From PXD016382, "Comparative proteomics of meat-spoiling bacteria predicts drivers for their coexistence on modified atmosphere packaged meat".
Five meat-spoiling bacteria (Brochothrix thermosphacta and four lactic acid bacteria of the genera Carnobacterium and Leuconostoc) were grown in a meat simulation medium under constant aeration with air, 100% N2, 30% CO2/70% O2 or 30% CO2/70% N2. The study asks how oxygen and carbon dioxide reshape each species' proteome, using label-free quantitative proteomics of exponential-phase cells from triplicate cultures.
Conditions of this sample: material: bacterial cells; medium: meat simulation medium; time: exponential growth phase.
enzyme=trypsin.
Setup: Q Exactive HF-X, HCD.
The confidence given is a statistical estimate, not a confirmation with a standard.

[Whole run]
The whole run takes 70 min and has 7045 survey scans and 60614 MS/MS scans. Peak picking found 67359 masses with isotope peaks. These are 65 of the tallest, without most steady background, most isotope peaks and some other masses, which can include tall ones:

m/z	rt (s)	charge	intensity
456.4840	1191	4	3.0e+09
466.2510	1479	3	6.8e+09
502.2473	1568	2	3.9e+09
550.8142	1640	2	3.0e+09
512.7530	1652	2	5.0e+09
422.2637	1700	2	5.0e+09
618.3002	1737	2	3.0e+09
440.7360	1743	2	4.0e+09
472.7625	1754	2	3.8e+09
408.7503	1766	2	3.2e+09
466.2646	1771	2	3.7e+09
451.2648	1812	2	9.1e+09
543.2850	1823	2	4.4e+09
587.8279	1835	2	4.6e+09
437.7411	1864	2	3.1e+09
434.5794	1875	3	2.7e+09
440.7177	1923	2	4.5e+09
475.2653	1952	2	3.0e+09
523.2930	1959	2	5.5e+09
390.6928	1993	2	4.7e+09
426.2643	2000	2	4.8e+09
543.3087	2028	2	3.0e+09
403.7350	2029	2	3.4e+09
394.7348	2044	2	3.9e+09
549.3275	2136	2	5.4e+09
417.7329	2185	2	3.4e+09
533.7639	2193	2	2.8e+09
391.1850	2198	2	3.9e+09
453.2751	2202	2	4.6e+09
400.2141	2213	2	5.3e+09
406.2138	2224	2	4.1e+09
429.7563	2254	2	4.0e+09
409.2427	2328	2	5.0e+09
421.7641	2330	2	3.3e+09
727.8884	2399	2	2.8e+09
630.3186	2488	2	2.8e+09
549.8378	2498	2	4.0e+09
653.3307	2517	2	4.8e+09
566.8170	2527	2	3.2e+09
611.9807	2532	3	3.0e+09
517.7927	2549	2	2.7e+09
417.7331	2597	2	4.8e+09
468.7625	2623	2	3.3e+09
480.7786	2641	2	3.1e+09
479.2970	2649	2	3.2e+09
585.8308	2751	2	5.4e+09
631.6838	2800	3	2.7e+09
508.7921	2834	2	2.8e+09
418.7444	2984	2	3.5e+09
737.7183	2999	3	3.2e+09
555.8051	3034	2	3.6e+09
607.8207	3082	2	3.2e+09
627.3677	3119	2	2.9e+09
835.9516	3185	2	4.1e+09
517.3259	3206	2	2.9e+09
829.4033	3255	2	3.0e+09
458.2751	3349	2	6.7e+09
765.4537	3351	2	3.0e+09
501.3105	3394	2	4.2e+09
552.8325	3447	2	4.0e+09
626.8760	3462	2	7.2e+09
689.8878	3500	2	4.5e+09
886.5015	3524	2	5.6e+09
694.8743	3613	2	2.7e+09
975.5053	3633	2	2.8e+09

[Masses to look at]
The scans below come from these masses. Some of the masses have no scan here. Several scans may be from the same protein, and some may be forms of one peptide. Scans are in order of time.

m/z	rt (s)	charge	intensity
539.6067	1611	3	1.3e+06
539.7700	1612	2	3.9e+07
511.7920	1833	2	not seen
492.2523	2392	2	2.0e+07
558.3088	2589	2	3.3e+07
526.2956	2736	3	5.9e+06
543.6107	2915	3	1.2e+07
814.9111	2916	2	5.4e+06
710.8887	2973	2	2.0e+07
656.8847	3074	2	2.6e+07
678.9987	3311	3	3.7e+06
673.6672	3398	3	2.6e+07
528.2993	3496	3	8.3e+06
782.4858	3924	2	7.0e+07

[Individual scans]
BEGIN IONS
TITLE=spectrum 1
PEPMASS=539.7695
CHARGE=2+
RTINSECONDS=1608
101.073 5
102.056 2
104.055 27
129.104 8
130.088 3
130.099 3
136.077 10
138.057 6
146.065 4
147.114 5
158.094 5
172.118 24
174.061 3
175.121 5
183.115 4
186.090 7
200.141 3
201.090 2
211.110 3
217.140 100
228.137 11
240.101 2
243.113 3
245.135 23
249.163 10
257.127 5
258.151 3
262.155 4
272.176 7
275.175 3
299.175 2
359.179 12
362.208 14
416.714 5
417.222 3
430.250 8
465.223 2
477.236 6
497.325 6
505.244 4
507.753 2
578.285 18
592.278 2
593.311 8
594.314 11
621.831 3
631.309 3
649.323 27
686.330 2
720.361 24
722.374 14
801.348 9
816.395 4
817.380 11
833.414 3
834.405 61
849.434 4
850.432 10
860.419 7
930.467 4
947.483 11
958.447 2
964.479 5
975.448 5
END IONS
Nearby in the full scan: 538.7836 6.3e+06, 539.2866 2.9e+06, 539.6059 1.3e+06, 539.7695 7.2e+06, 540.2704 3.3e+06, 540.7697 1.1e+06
Labelled peaks: 147.114 -> y1 +K | 275.175 -> y2 +Q | 362.208 -> y3 +S | 477.236 -> y4 +D | 578.285 -> y5 +T | 649.323 -> y6 +A | 720.361 -> y7 +A | 834.405 -> y8 +N | 947.483 -> y9 +L | 245.135 -> b2 +ML | 359.179 -> b3 +N | 129.104 -> y1-H2O | 130.088 -> y1-NH3 | 258.151 -> y2-NH3 | 631.309 -> y6-H2O | 816.395 -> y8-H2O | 817.380 -> y8-NH3 | 930.467 -> y9-NH3 | 217.140 -> a2 | 158.094 -> internal NA-CO | 186.090 -> internal NA | 200.141 -> internal LN-CO | 228.137 -> internal LN | 257.127 -> internal NAA | 299.175 -> internal LNA | 101.073 -> imm(Q) | 104.055 -> imm(M)
Candidate sequences:
  MLNAATDSQK [almost certain]
Source protein: Uncharacterized ATPase (AAA family) associated with cysteine desulfurase (C122C_1531, A0ABM9V761)

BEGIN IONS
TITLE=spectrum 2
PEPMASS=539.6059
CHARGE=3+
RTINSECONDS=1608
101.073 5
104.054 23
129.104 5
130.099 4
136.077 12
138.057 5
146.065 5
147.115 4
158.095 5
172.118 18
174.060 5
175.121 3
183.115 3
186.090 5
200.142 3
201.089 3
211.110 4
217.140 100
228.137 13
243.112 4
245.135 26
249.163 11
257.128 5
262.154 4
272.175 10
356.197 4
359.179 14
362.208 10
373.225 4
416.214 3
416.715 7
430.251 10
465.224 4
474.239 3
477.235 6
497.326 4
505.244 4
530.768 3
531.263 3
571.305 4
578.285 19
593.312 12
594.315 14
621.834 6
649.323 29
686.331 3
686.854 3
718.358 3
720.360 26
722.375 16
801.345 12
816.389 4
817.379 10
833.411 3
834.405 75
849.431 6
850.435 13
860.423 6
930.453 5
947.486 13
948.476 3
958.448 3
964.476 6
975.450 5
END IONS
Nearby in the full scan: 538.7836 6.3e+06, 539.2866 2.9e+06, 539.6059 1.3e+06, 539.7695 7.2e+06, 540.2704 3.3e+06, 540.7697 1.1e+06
Labelled peaks: 147.115 -> y1 +K | 362.208 -> y3 +SQ | 477.235 -> y4 +D | 578.285 -> y5 +T | 649.323 -> y6 +A | 720.360 -> y7 +A | 834.405 -> y8 +N | 947.486 -> y9 +L | 129.104 -> y1-H2O | 816.389 -> y8-H2O | 817.379 -> y8-NH3 | 530.768 -> y10-H2O++ | 718.358 -> y13-NH3++ | 257.128 -> internal NAA | 359.179 -> internal MLN | 101.073 -> imm(Q) | 104.054 -> imm(M) | 136.077 -> imm(Y)
Candidate sequences:
  YAFRMLNAATDSQK picked at isotope +1 [highly likely]
  YAFRMLN(deam)AATDSQK [less likely]
The 1 Da shift has two readings: isotope or deamidation.
Source protein: Uncharacterized ATPase (AAA family) associated with cysteine desulfurase (C122C_1531, A0ABM9V761)

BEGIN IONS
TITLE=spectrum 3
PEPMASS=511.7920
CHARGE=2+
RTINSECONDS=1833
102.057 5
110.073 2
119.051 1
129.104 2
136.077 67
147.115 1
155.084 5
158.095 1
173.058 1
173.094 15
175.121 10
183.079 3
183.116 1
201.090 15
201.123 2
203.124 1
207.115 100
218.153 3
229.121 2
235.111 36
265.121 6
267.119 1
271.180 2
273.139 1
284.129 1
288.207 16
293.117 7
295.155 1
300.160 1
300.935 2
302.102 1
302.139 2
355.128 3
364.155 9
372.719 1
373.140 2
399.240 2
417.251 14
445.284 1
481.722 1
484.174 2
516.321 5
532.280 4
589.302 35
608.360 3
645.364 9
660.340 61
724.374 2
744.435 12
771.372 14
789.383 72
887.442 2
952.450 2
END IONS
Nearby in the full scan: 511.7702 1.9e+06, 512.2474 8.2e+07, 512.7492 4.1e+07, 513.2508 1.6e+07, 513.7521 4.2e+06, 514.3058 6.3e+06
Labelled peaks: no assignments
Candidate sequences: no peptide assigned

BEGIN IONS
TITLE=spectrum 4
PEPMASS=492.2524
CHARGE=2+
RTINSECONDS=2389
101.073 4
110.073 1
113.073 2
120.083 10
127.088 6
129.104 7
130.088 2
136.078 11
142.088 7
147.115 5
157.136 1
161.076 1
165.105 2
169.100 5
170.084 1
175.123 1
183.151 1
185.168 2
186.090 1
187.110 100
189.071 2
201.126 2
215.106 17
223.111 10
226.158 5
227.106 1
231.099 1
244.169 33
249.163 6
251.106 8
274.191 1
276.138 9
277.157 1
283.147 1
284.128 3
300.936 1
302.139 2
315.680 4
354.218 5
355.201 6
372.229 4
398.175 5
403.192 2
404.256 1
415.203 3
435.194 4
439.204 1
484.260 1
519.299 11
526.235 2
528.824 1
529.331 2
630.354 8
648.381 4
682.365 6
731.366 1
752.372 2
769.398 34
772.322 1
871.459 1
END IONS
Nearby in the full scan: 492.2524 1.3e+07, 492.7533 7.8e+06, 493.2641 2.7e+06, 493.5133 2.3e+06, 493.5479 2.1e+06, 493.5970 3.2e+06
Labelled peaks: 147.115 -> y1 +K | 244.169 -> y2 +P | 372.229 -> y3 +Q | 519.299 -> y4 +F | 682.365 -> y5 +Y | 769.398 -> y6 +S | 215.106 -> b2 +DV | 302.139 -> b3 +S | 129.104 -> y1-H2O | 130.088 -> y1-NH3 | 226.158 -> y2-H2O | 354.218 -> y3-H2O | 355.201 -> y3-NH3 | 752.372 -> y6-NH3 | 284.128 -> b3-H2O | 187.110 -> a2 | 223.111 -> internal SY-CO | 251.106 -> internal SY | 276.138 -> internal FQ | 398.175 -> internal SYF | 439.204 -> internal YFQ | 526.235 -> internal SYFQ | 101.073 -> imm(Q) | 120.083 -> imm(F) | 136.078 -> imm(Y)
Candidate sequences:
  DVSYFQPK [almost certain]
Source protein: Uncharacterized ATPase (AAA family) associated with cysteine desulfurase (C122C_1531, A0ABM9V761)

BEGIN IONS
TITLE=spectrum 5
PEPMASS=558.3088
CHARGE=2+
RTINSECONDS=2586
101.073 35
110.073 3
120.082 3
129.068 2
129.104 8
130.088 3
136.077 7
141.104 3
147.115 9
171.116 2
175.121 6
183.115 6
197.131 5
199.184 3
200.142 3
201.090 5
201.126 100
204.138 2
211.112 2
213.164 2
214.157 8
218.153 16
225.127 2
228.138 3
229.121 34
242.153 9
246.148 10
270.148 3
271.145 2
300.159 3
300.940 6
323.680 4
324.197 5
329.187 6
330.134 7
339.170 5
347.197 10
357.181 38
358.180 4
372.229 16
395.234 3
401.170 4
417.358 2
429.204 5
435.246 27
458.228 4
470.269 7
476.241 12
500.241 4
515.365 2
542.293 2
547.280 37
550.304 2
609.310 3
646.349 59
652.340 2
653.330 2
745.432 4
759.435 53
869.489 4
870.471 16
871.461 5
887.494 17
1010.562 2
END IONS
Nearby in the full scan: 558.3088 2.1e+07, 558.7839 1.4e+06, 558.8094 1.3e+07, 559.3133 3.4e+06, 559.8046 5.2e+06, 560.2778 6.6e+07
Labelled peaks: 147.115 -> y1 +K | 218.153 -> y2 +A | 347.197 -> y3 +E | 476.241 -> y4 +E | 547.280 -> y5 +A | 646.349 -> y6 +V | 323.680 -> y6++ | 759.435 -> y7 +I | 887.494 -> y8 +Q | 229.121 -> b2 +DL | 357.181 -> b3 +Q | 470.269 -> b4 +I | 129.104 -> y1-H2O | 130.088 -> y1-NH3 | 200.142 -> y2-H2O | 458.228 -> y4-H2O | 869.489 -> y8-H2O | 870.471 -> y8-NH3 | 435.246 -> y8-H2O++ | 211.112 -> b2-H2O | 339.170 -> b3-H2O | 201.126 -> a2 | 329.187 -> a3 | 171.116 -> internal VA | 201.090 -> internal AE | 213.164 -> internal IV | 214.157 -> internal LQ-CO | 242.153 -> internal LQ | 300.159 -> internal VAE | 330.134 -> internal AEE | 401.170 -> internal AEEA | 429.204 -> internal VAEE | 101.073 -> imm(Q)
Candidate sequences:
  DLQIVAEEAK [almost certain]
Source protein: Uncharacterized ATPase (AAA family) associated with cysteine desulfurase (C122C_1531, A0ABM9V761)

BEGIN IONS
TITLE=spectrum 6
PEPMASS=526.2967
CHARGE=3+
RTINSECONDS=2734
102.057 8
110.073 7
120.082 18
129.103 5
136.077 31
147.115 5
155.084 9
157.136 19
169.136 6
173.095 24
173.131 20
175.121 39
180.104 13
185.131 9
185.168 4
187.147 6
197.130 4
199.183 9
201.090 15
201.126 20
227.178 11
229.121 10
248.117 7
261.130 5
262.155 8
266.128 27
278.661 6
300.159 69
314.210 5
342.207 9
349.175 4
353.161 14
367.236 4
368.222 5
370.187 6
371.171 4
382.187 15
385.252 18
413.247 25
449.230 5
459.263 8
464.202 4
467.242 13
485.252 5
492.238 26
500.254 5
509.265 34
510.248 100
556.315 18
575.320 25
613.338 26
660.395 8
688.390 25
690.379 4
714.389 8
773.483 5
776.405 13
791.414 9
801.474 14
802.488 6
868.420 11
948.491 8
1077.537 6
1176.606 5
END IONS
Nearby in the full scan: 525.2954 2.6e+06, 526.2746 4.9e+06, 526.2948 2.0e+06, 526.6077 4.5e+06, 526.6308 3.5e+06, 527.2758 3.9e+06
Labelled peaks: 147.115 -> y1 +K | 459.263 -> y5 | 556.315 -> y6 +P | 278.661 -> y6++ | 613.338 -> y7 +G | 776.405 -> y8 +Y | 688.390 -> b6 | 801.474 -> b7 +L | 129.103 -> y1-H2O | 173.095 -> y4-NH3++ | 660.395 -> a6 | 773.483 -> a7 | 136.077 -> imm(Y)
Candidate sequences:
  RLSSMILYGPPGTGK [highly likely]
Source protein: Uncharacterized ATPase (AAA family) associated with cysteine desulfurase (C122C_1531, A0ABM9V761)
Another precursor seems to contribute: AETVVESFTLDHTK (3+), giving 201.090 -> b2 | 500.254 -> y4 | 714.389 -> y6 | 948.491 -> y8 | 1077.537 -> y9 | 1176.606 -> y10

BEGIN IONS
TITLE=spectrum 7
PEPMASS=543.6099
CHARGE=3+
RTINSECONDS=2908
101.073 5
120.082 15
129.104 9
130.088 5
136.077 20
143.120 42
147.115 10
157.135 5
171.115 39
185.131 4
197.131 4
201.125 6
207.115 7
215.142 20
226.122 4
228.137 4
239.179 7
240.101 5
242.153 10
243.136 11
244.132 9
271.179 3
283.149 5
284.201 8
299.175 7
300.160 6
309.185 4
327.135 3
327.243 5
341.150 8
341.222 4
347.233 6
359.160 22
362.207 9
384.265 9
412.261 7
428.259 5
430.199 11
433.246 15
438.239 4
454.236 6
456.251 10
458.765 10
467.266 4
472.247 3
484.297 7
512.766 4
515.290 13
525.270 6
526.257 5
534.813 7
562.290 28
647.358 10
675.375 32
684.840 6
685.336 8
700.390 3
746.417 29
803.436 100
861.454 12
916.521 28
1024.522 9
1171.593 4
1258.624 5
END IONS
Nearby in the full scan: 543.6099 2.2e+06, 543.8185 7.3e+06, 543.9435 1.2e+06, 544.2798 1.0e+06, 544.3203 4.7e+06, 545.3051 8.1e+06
Labelled peaks: 147.115 -> y1 +K | 347.233 -> y3 +SL | 484.297 -> y4 +H | 647.358 -> y5 +Y | 861.454 -> y7 +DV | 1024.522 -> y8 +Y | 512.766 -> y8++ | 1171.593 -> y9 +F | 1258.624 -> y10 +S | 243.136 -> b2 +IE | 129.104 -> y1-H2O | 130.088 -> y1-NH3 | 467.266 -> y4-NH3 | 684.840 -> y11-H2O++ | 685.336 -> y11-NH3++ | 215.142 -> a2 | 101.073 -> imm(Q) | 120.082 -> imm(F) | 136.077 -> imm(Y)
Candidate sequences:
  IEQSFYDVYHSLK [almost certain]
Source protein: Uncharacterized ATPase (AAA family) associated with cysteine desulfurase (C122C_1531, A0ABM9V761)
Another precursor seems to contribute: GLLGAIEAGGTK (2+), giving 171.115 -> b2 | 284.201 -> b3 | 341.222 -> b4 | 362.207 -> y4 | 412.261 -> b5 | 433.246 -> y5 | 562.290 -> y6 | 675.375 -> y7 | 746.417 -> y8 | 803.436 -> y9 | 916.521 -> y10

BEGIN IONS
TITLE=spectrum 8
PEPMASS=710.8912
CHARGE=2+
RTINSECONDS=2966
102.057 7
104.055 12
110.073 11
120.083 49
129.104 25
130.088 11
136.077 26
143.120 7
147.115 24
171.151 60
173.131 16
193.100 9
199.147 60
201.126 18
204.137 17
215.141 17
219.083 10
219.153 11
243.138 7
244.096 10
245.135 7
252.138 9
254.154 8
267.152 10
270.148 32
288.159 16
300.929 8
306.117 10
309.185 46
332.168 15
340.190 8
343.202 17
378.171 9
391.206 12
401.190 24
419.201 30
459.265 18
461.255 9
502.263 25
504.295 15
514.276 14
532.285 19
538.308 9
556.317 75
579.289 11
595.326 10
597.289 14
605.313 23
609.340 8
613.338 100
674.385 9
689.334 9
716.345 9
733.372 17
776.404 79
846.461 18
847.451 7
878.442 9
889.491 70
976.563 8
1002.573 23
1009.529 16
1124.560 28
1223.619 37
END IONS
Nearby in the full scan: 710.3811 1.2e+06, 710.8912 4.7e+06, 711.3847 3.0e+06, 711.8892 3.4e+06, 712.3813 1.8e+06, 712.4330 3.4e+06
Against scan 6, the neutral mass is about 156.10 Da lighter. Recurring here: that scan's y1, y5, y6, y7 and y8. Shifted by that mass: that scan's b6 to 532.285 (b5 here).
Labelled peaks: 147.115 -> y1 +K | 204.137 -> y2 +G | 459.265 -> y5 +PGT | 556.317 -> y6 +P | 613.338 -> y7 +G | 776.404 -> y8 +Y | 889.491 -> y9 +L | 1002.573 -> y10 +I | 201.126 -> b2 +LS | 288.159 -> b3 +S | 419.201 -> b4 +M | 532.285 -> b5 +I | 129.104 -> y1-H2O | 130.088 -> y1-NH3 | 538.308 -> y6-H2O | 595.326 -> y7-H2O | 270.148 -> b3-H2O | 401.190 -> b4-H2O | 514.276 -> b5-H2O | 847.451 -> b8-H2O | 173.131 -> a2 | 391.206 -> a4 | 504.295 -> a5 | 219.083 -> internal SM | 245.135 -> internal MI | 252.138 -> internal GPP | 306.117 -> internal SSM | 332.168 -> internal SMI | 104.055 -> imm(M) | 136.077 -> imm(Y)
Candidate sequences:
  LSSMILYGPPGTGK [almost certain]
Source protein: Uncharacterized ATPase (AAA family) associated with cysteine desulfurase (C122C_1531, A0ABM9V761)

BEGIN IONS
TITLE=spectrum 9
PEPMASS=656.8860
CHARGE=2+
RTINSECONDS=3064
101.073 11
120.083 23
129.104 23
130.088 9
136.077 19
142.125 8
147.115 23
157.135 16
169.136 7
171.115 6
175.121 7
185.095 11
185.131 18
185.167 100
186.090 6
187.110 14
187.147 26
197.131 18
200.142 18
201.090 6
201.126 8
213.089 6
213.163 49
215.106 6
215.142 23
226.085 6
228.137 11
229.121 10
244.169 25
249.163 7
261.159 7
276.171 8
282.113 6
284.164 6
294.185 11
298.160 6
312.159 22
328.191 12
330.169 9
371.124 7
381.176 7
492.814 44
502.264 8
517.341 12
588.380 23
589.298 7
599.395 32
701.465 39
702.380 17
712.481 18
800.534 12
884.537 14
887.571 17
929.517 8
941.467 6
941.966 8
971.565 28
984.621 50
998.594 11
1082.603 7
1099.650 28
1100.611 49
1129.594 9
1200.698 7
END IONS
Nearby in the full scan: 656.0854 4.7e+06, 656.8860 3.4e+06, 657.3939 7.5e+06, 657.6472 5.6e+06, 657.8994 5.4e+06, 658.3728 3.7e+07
Labelled peaks: 175.121 -> y1 +R | 276.171 -> y2 +T | 599.395 -> y5 +PIL | 712.481 -> y6 +L | 884.537 -> y8 +GD | 971.565 -> y9 +S | 1100.611 -> y10 +E | 213.163 -> b2 +IV | 1082.603 -> y10-H2O | 185.167 -> a2
Candidate sequences:
  IVESGDLPILTR [almost certain]
Source protein: Uncharacterized ATPase (AAA family) associated with cysteine desulfurase (C122C_1531, A0ABM9V761)

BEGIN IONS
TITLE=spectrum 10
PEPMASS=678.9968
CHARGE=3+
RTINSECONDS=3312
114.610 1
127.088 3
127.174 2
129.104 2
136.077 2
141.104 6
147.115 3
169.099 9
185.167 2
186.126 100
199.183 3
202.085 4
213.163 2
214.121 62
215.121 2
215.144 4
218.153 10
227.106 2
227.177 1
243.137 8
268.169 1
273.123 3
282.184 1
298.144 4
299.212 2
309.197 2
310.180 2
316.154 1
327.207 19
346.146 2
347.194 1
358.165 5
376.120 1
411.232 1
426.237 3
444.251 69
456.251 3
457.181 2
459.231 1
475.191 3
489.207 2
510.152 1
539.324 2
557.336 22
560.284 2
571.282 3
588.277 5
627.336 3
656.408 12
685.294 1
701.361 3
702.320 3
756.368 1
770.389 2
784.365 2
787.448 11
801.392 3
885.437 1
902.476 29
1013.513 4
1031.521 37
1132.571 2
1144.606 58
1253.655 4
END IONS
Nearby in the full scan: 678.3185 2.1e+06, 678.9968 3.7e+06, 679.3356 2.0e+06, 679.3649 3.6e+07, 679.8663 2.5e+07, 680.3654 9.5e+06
Labelled peaks: 147.115 -> y1 +K | 770.389 -> y7 | 202.085 -> b2 +SN | 273.123 -> b3 +A | 129.104 -> y1-H2O | 756.368 -> y14-NH3++ | 489.207 -> b5-H2O | 801.392 -> b8-H2O | 136.077 -> imm(Y)
Candidate sequences:
  SNAAYQALDM(ox)AINDIHSGK [about even]
Source protein: Uncharacterized ATPase (AAA family) associated with cysteine desulfurase (C122C_1531, A0ABM9V761), if the peptide is right

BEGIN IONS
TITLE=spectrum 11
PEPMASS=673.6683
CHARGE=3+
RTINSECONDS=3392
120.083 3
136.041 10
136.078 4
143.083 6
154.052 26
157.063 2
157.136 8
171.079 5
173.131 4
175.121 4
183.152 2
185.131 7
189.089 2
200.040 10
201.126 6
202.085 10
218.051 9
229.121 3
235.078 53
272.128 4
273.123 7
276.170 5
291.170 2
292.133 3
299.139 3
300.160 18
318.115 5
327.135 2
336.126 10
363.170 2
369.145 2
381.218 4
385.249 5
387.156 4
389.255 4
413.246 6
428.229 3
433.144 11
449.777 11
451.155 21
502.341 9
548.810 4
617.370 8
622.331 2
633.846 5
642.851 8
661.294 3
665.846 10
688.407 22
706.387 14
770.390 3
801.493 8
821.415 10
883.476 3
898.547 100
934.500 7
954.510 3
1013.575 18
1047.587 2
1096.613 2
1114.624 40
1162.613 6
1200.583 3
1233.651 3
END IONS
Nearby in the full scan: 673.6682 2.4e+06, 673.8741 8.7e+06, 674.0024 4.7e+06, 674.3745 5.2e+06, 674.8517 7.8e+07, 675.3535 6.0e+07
Labelled peaks: 291.170 -> y3 +SGK | 428.229 -> y4 +H | 770.390 -> y7 +NDI | 883.476 -> y8 +I | 954.510 -> y9 +A | 1200.583 -> y11 +DM | 202.085 -> b2 +SN | 273.123 -> b3 +A | 327.135 -> b4-NH3 | 136.078 -> imm(Y)
Candidate sequences:
  SNAAYQALDMAINDIHSGK [highly likely]
Source protein: Uncharacterized ATPase (AAA family) associated with cysteine desulfurase (C122C_1531, A0ABM9V761)
Another precursor seems to contribute: IADLIDPEVFSK (2+), giving 185.131 -> b2 | 300.160 -> b3 | 381.218 -> y3 | 413.246 -> b4 | 706.387 -> y6 | 821.415 -> y7 | 934.500 -> y8 | 1047.587 -> y9 | 1162.613 -> y10 | 1233.651 -> y11

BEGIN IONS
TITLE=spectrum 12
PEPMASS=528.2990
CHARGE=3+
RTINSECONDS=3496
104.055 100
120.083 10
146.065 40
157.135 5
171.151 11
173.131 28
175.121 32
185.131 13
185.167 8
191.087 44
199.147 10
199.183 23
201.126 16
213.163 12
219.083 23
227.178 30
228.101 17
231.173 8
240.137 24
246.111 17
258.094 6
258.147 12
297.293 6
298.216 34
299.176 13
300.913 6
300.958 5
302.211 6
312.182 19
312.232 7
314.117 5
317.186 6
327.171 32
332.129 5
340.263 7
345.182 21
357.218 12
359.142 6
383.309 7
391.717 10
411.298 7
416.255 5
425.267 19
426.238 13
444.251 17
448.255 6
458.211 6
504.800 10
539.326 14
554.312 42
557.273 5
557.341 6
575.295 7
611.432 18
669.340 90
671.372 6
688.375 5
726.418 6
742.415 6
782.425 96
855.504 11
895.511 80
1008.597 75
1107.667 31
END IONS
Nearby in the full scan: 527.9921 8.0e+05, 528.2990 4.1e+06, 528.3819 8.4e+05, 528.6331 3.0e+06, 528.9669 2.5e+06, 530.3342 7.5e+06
Labelled peaks: 175.121 -> y1 +R | 312.182 -> y2 +H | 425.267 -> y3 +I | 554.312 -> y4 +E | 669.340 -> y5 +D | 782.425 -> y6 +L | 391.717 -> y6++ | 895.511 -> y7 +L | 448.255 -> y7++ | 1008.597 -> y8 +L | 504.800 -> y8++ | 1107.667 -> y9 +V | 726.418 -> y13++ | 219.083 -> b2 +MS | 575.295 -> b6 | 688.375 -> b7 +L | 258.094 -> b3-H2O | 359.142 -> b4-H2O | 458.211 -> b5-H2O | 191.087 -> a2 | 171.151 -> internal VV-CO | 173.131 -> internal TV-CO | 185.167 -> internal VL-CO | 199.147 -> internal VV | 199.183 -> internal LL-CO | 201.126 -> internal TV | 213.163 -> internal VL | 227.178 -> internal LL | 228.101 -> internal SGT-H2O | 240.137 -> internal GTV-H2O | 246.111 -> internal SGT | 258.147 -> internal GTV | 312.232 -> internal VVL | 340.263 -> internal LLL | 345.182 -> internal SGTV | 357.218 -> internal GTVV | 104.055 -> imm(M)
Candidate sequences:
  MSGTVVLLLDEIHR [almost certain]
Source protein: Uncharacterized ATPase (AAA family) associated with cysteine desulfurase (C122C_1531, A0ABM9V761)

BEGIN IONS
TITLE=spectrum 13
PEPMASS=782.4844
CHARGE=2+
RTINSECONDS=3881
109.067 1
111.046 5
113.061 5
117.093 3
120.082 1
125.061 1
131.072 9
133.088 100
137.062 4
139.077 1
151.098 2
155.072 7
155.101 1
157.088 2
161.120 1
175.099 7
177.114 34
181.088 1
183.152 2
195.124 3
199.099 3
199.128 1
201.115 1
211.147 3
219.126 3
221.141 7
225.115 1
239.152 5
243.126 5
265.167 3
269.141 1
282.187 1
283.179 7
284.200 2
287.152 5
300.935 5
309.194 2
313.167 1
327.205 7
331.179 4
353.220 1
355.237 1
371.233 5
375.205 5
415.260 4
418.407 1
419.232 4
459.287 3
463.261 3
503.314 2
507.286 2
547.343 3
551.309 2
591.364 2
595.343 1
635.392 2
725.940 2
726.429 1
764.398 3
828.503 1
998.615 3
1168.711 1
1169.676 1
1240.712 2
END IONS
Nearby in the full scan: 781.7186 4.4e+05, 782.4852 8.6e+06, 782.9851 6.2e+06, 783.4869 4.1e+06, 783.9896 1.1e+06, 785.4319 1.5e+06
Labelled peaks: no assignments
Candidate sequences: not identified

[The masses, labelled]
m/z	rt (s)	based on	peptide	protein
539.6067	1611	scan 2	YAFRMLNAATDSQK picked at isotope +1	Uncharacterized ATPase (AAA family) associated with cysteine desulfurase (A0ABM9V761)
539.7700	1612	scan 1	MLNAATDSQK	Uncharacterized ATPase (AAA family) associated with cysteine desulfurase (A0ABM9V761)
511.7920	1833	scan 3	not assigned	-
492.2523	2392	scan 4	DVSYFQPK	Uncharacterized ATPase (AAA family) associated with cysteine desulfurase (A0ABM9V761)
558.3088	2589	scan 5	DLQIVAEEAK	Uncharacterized ATPase (AAA family) associated with cysteine desulfurase (A0ABM9V761)
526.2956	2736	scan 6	RLSSMILYGPPGTGK	Uncharacterized ATPase (AAA family) associated with cysteine desulfurase (A0ABM9V761)
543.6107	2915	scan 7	IEQSFYDVYHSLK	Uncharacterized ATPase (AAA family) associated with cysteine desulfurase (A0ABM9V761)
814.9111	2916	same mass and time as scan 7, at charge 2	IEQSFYDVYHSLK	Uncharacterized ATPase (AAA family) associated with cysteine desulfurase (A0ABM9V761)
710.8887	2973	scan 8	LSSMILYGPPGTGK	Uncharacterized ATPase (AAA family) associated with cysteine desulfurase (A0ABM9V761)
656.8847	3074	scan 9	IVESGDLPILTR	Uncharacterized ATPase (AAA family) associated with cysteine desulfurase (A0ABM9V761)
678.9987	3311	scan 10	SNAAYQALDM(ox)AINDIHSGK (uncertain)	Uncharacterized ATPase (AAA family) associated with cysteine desulfurase (A0ABM9V761), if the peptide is right
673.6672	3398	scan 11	SNAAYQALDMAINDIHSGK	Uncharacterized ATPase (AAA family) associated with cysteine desulfurase (A0ABM9V761)
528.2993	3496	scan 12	MSGTVVLLLDEIHR	Uncharacterized ATPase (AAA family) associated with cysteine desulfurase (A0ABM9V761)
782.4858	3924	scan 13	not assigned	-

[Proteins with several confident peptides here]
- Scans 1, 2, 4, 5, 6, 7, 8, 9, 11 and 12: 10 peptides of Uncharacterized ATPase (AAA family) associated with cysteine desulfurase (C122C_1531, A0ABM9V761). These scans cover residues 38-52, 65-102, 267-278, 331-349, 396-403 and 408-420 of its 428 residues. Scan 10 may belong here too.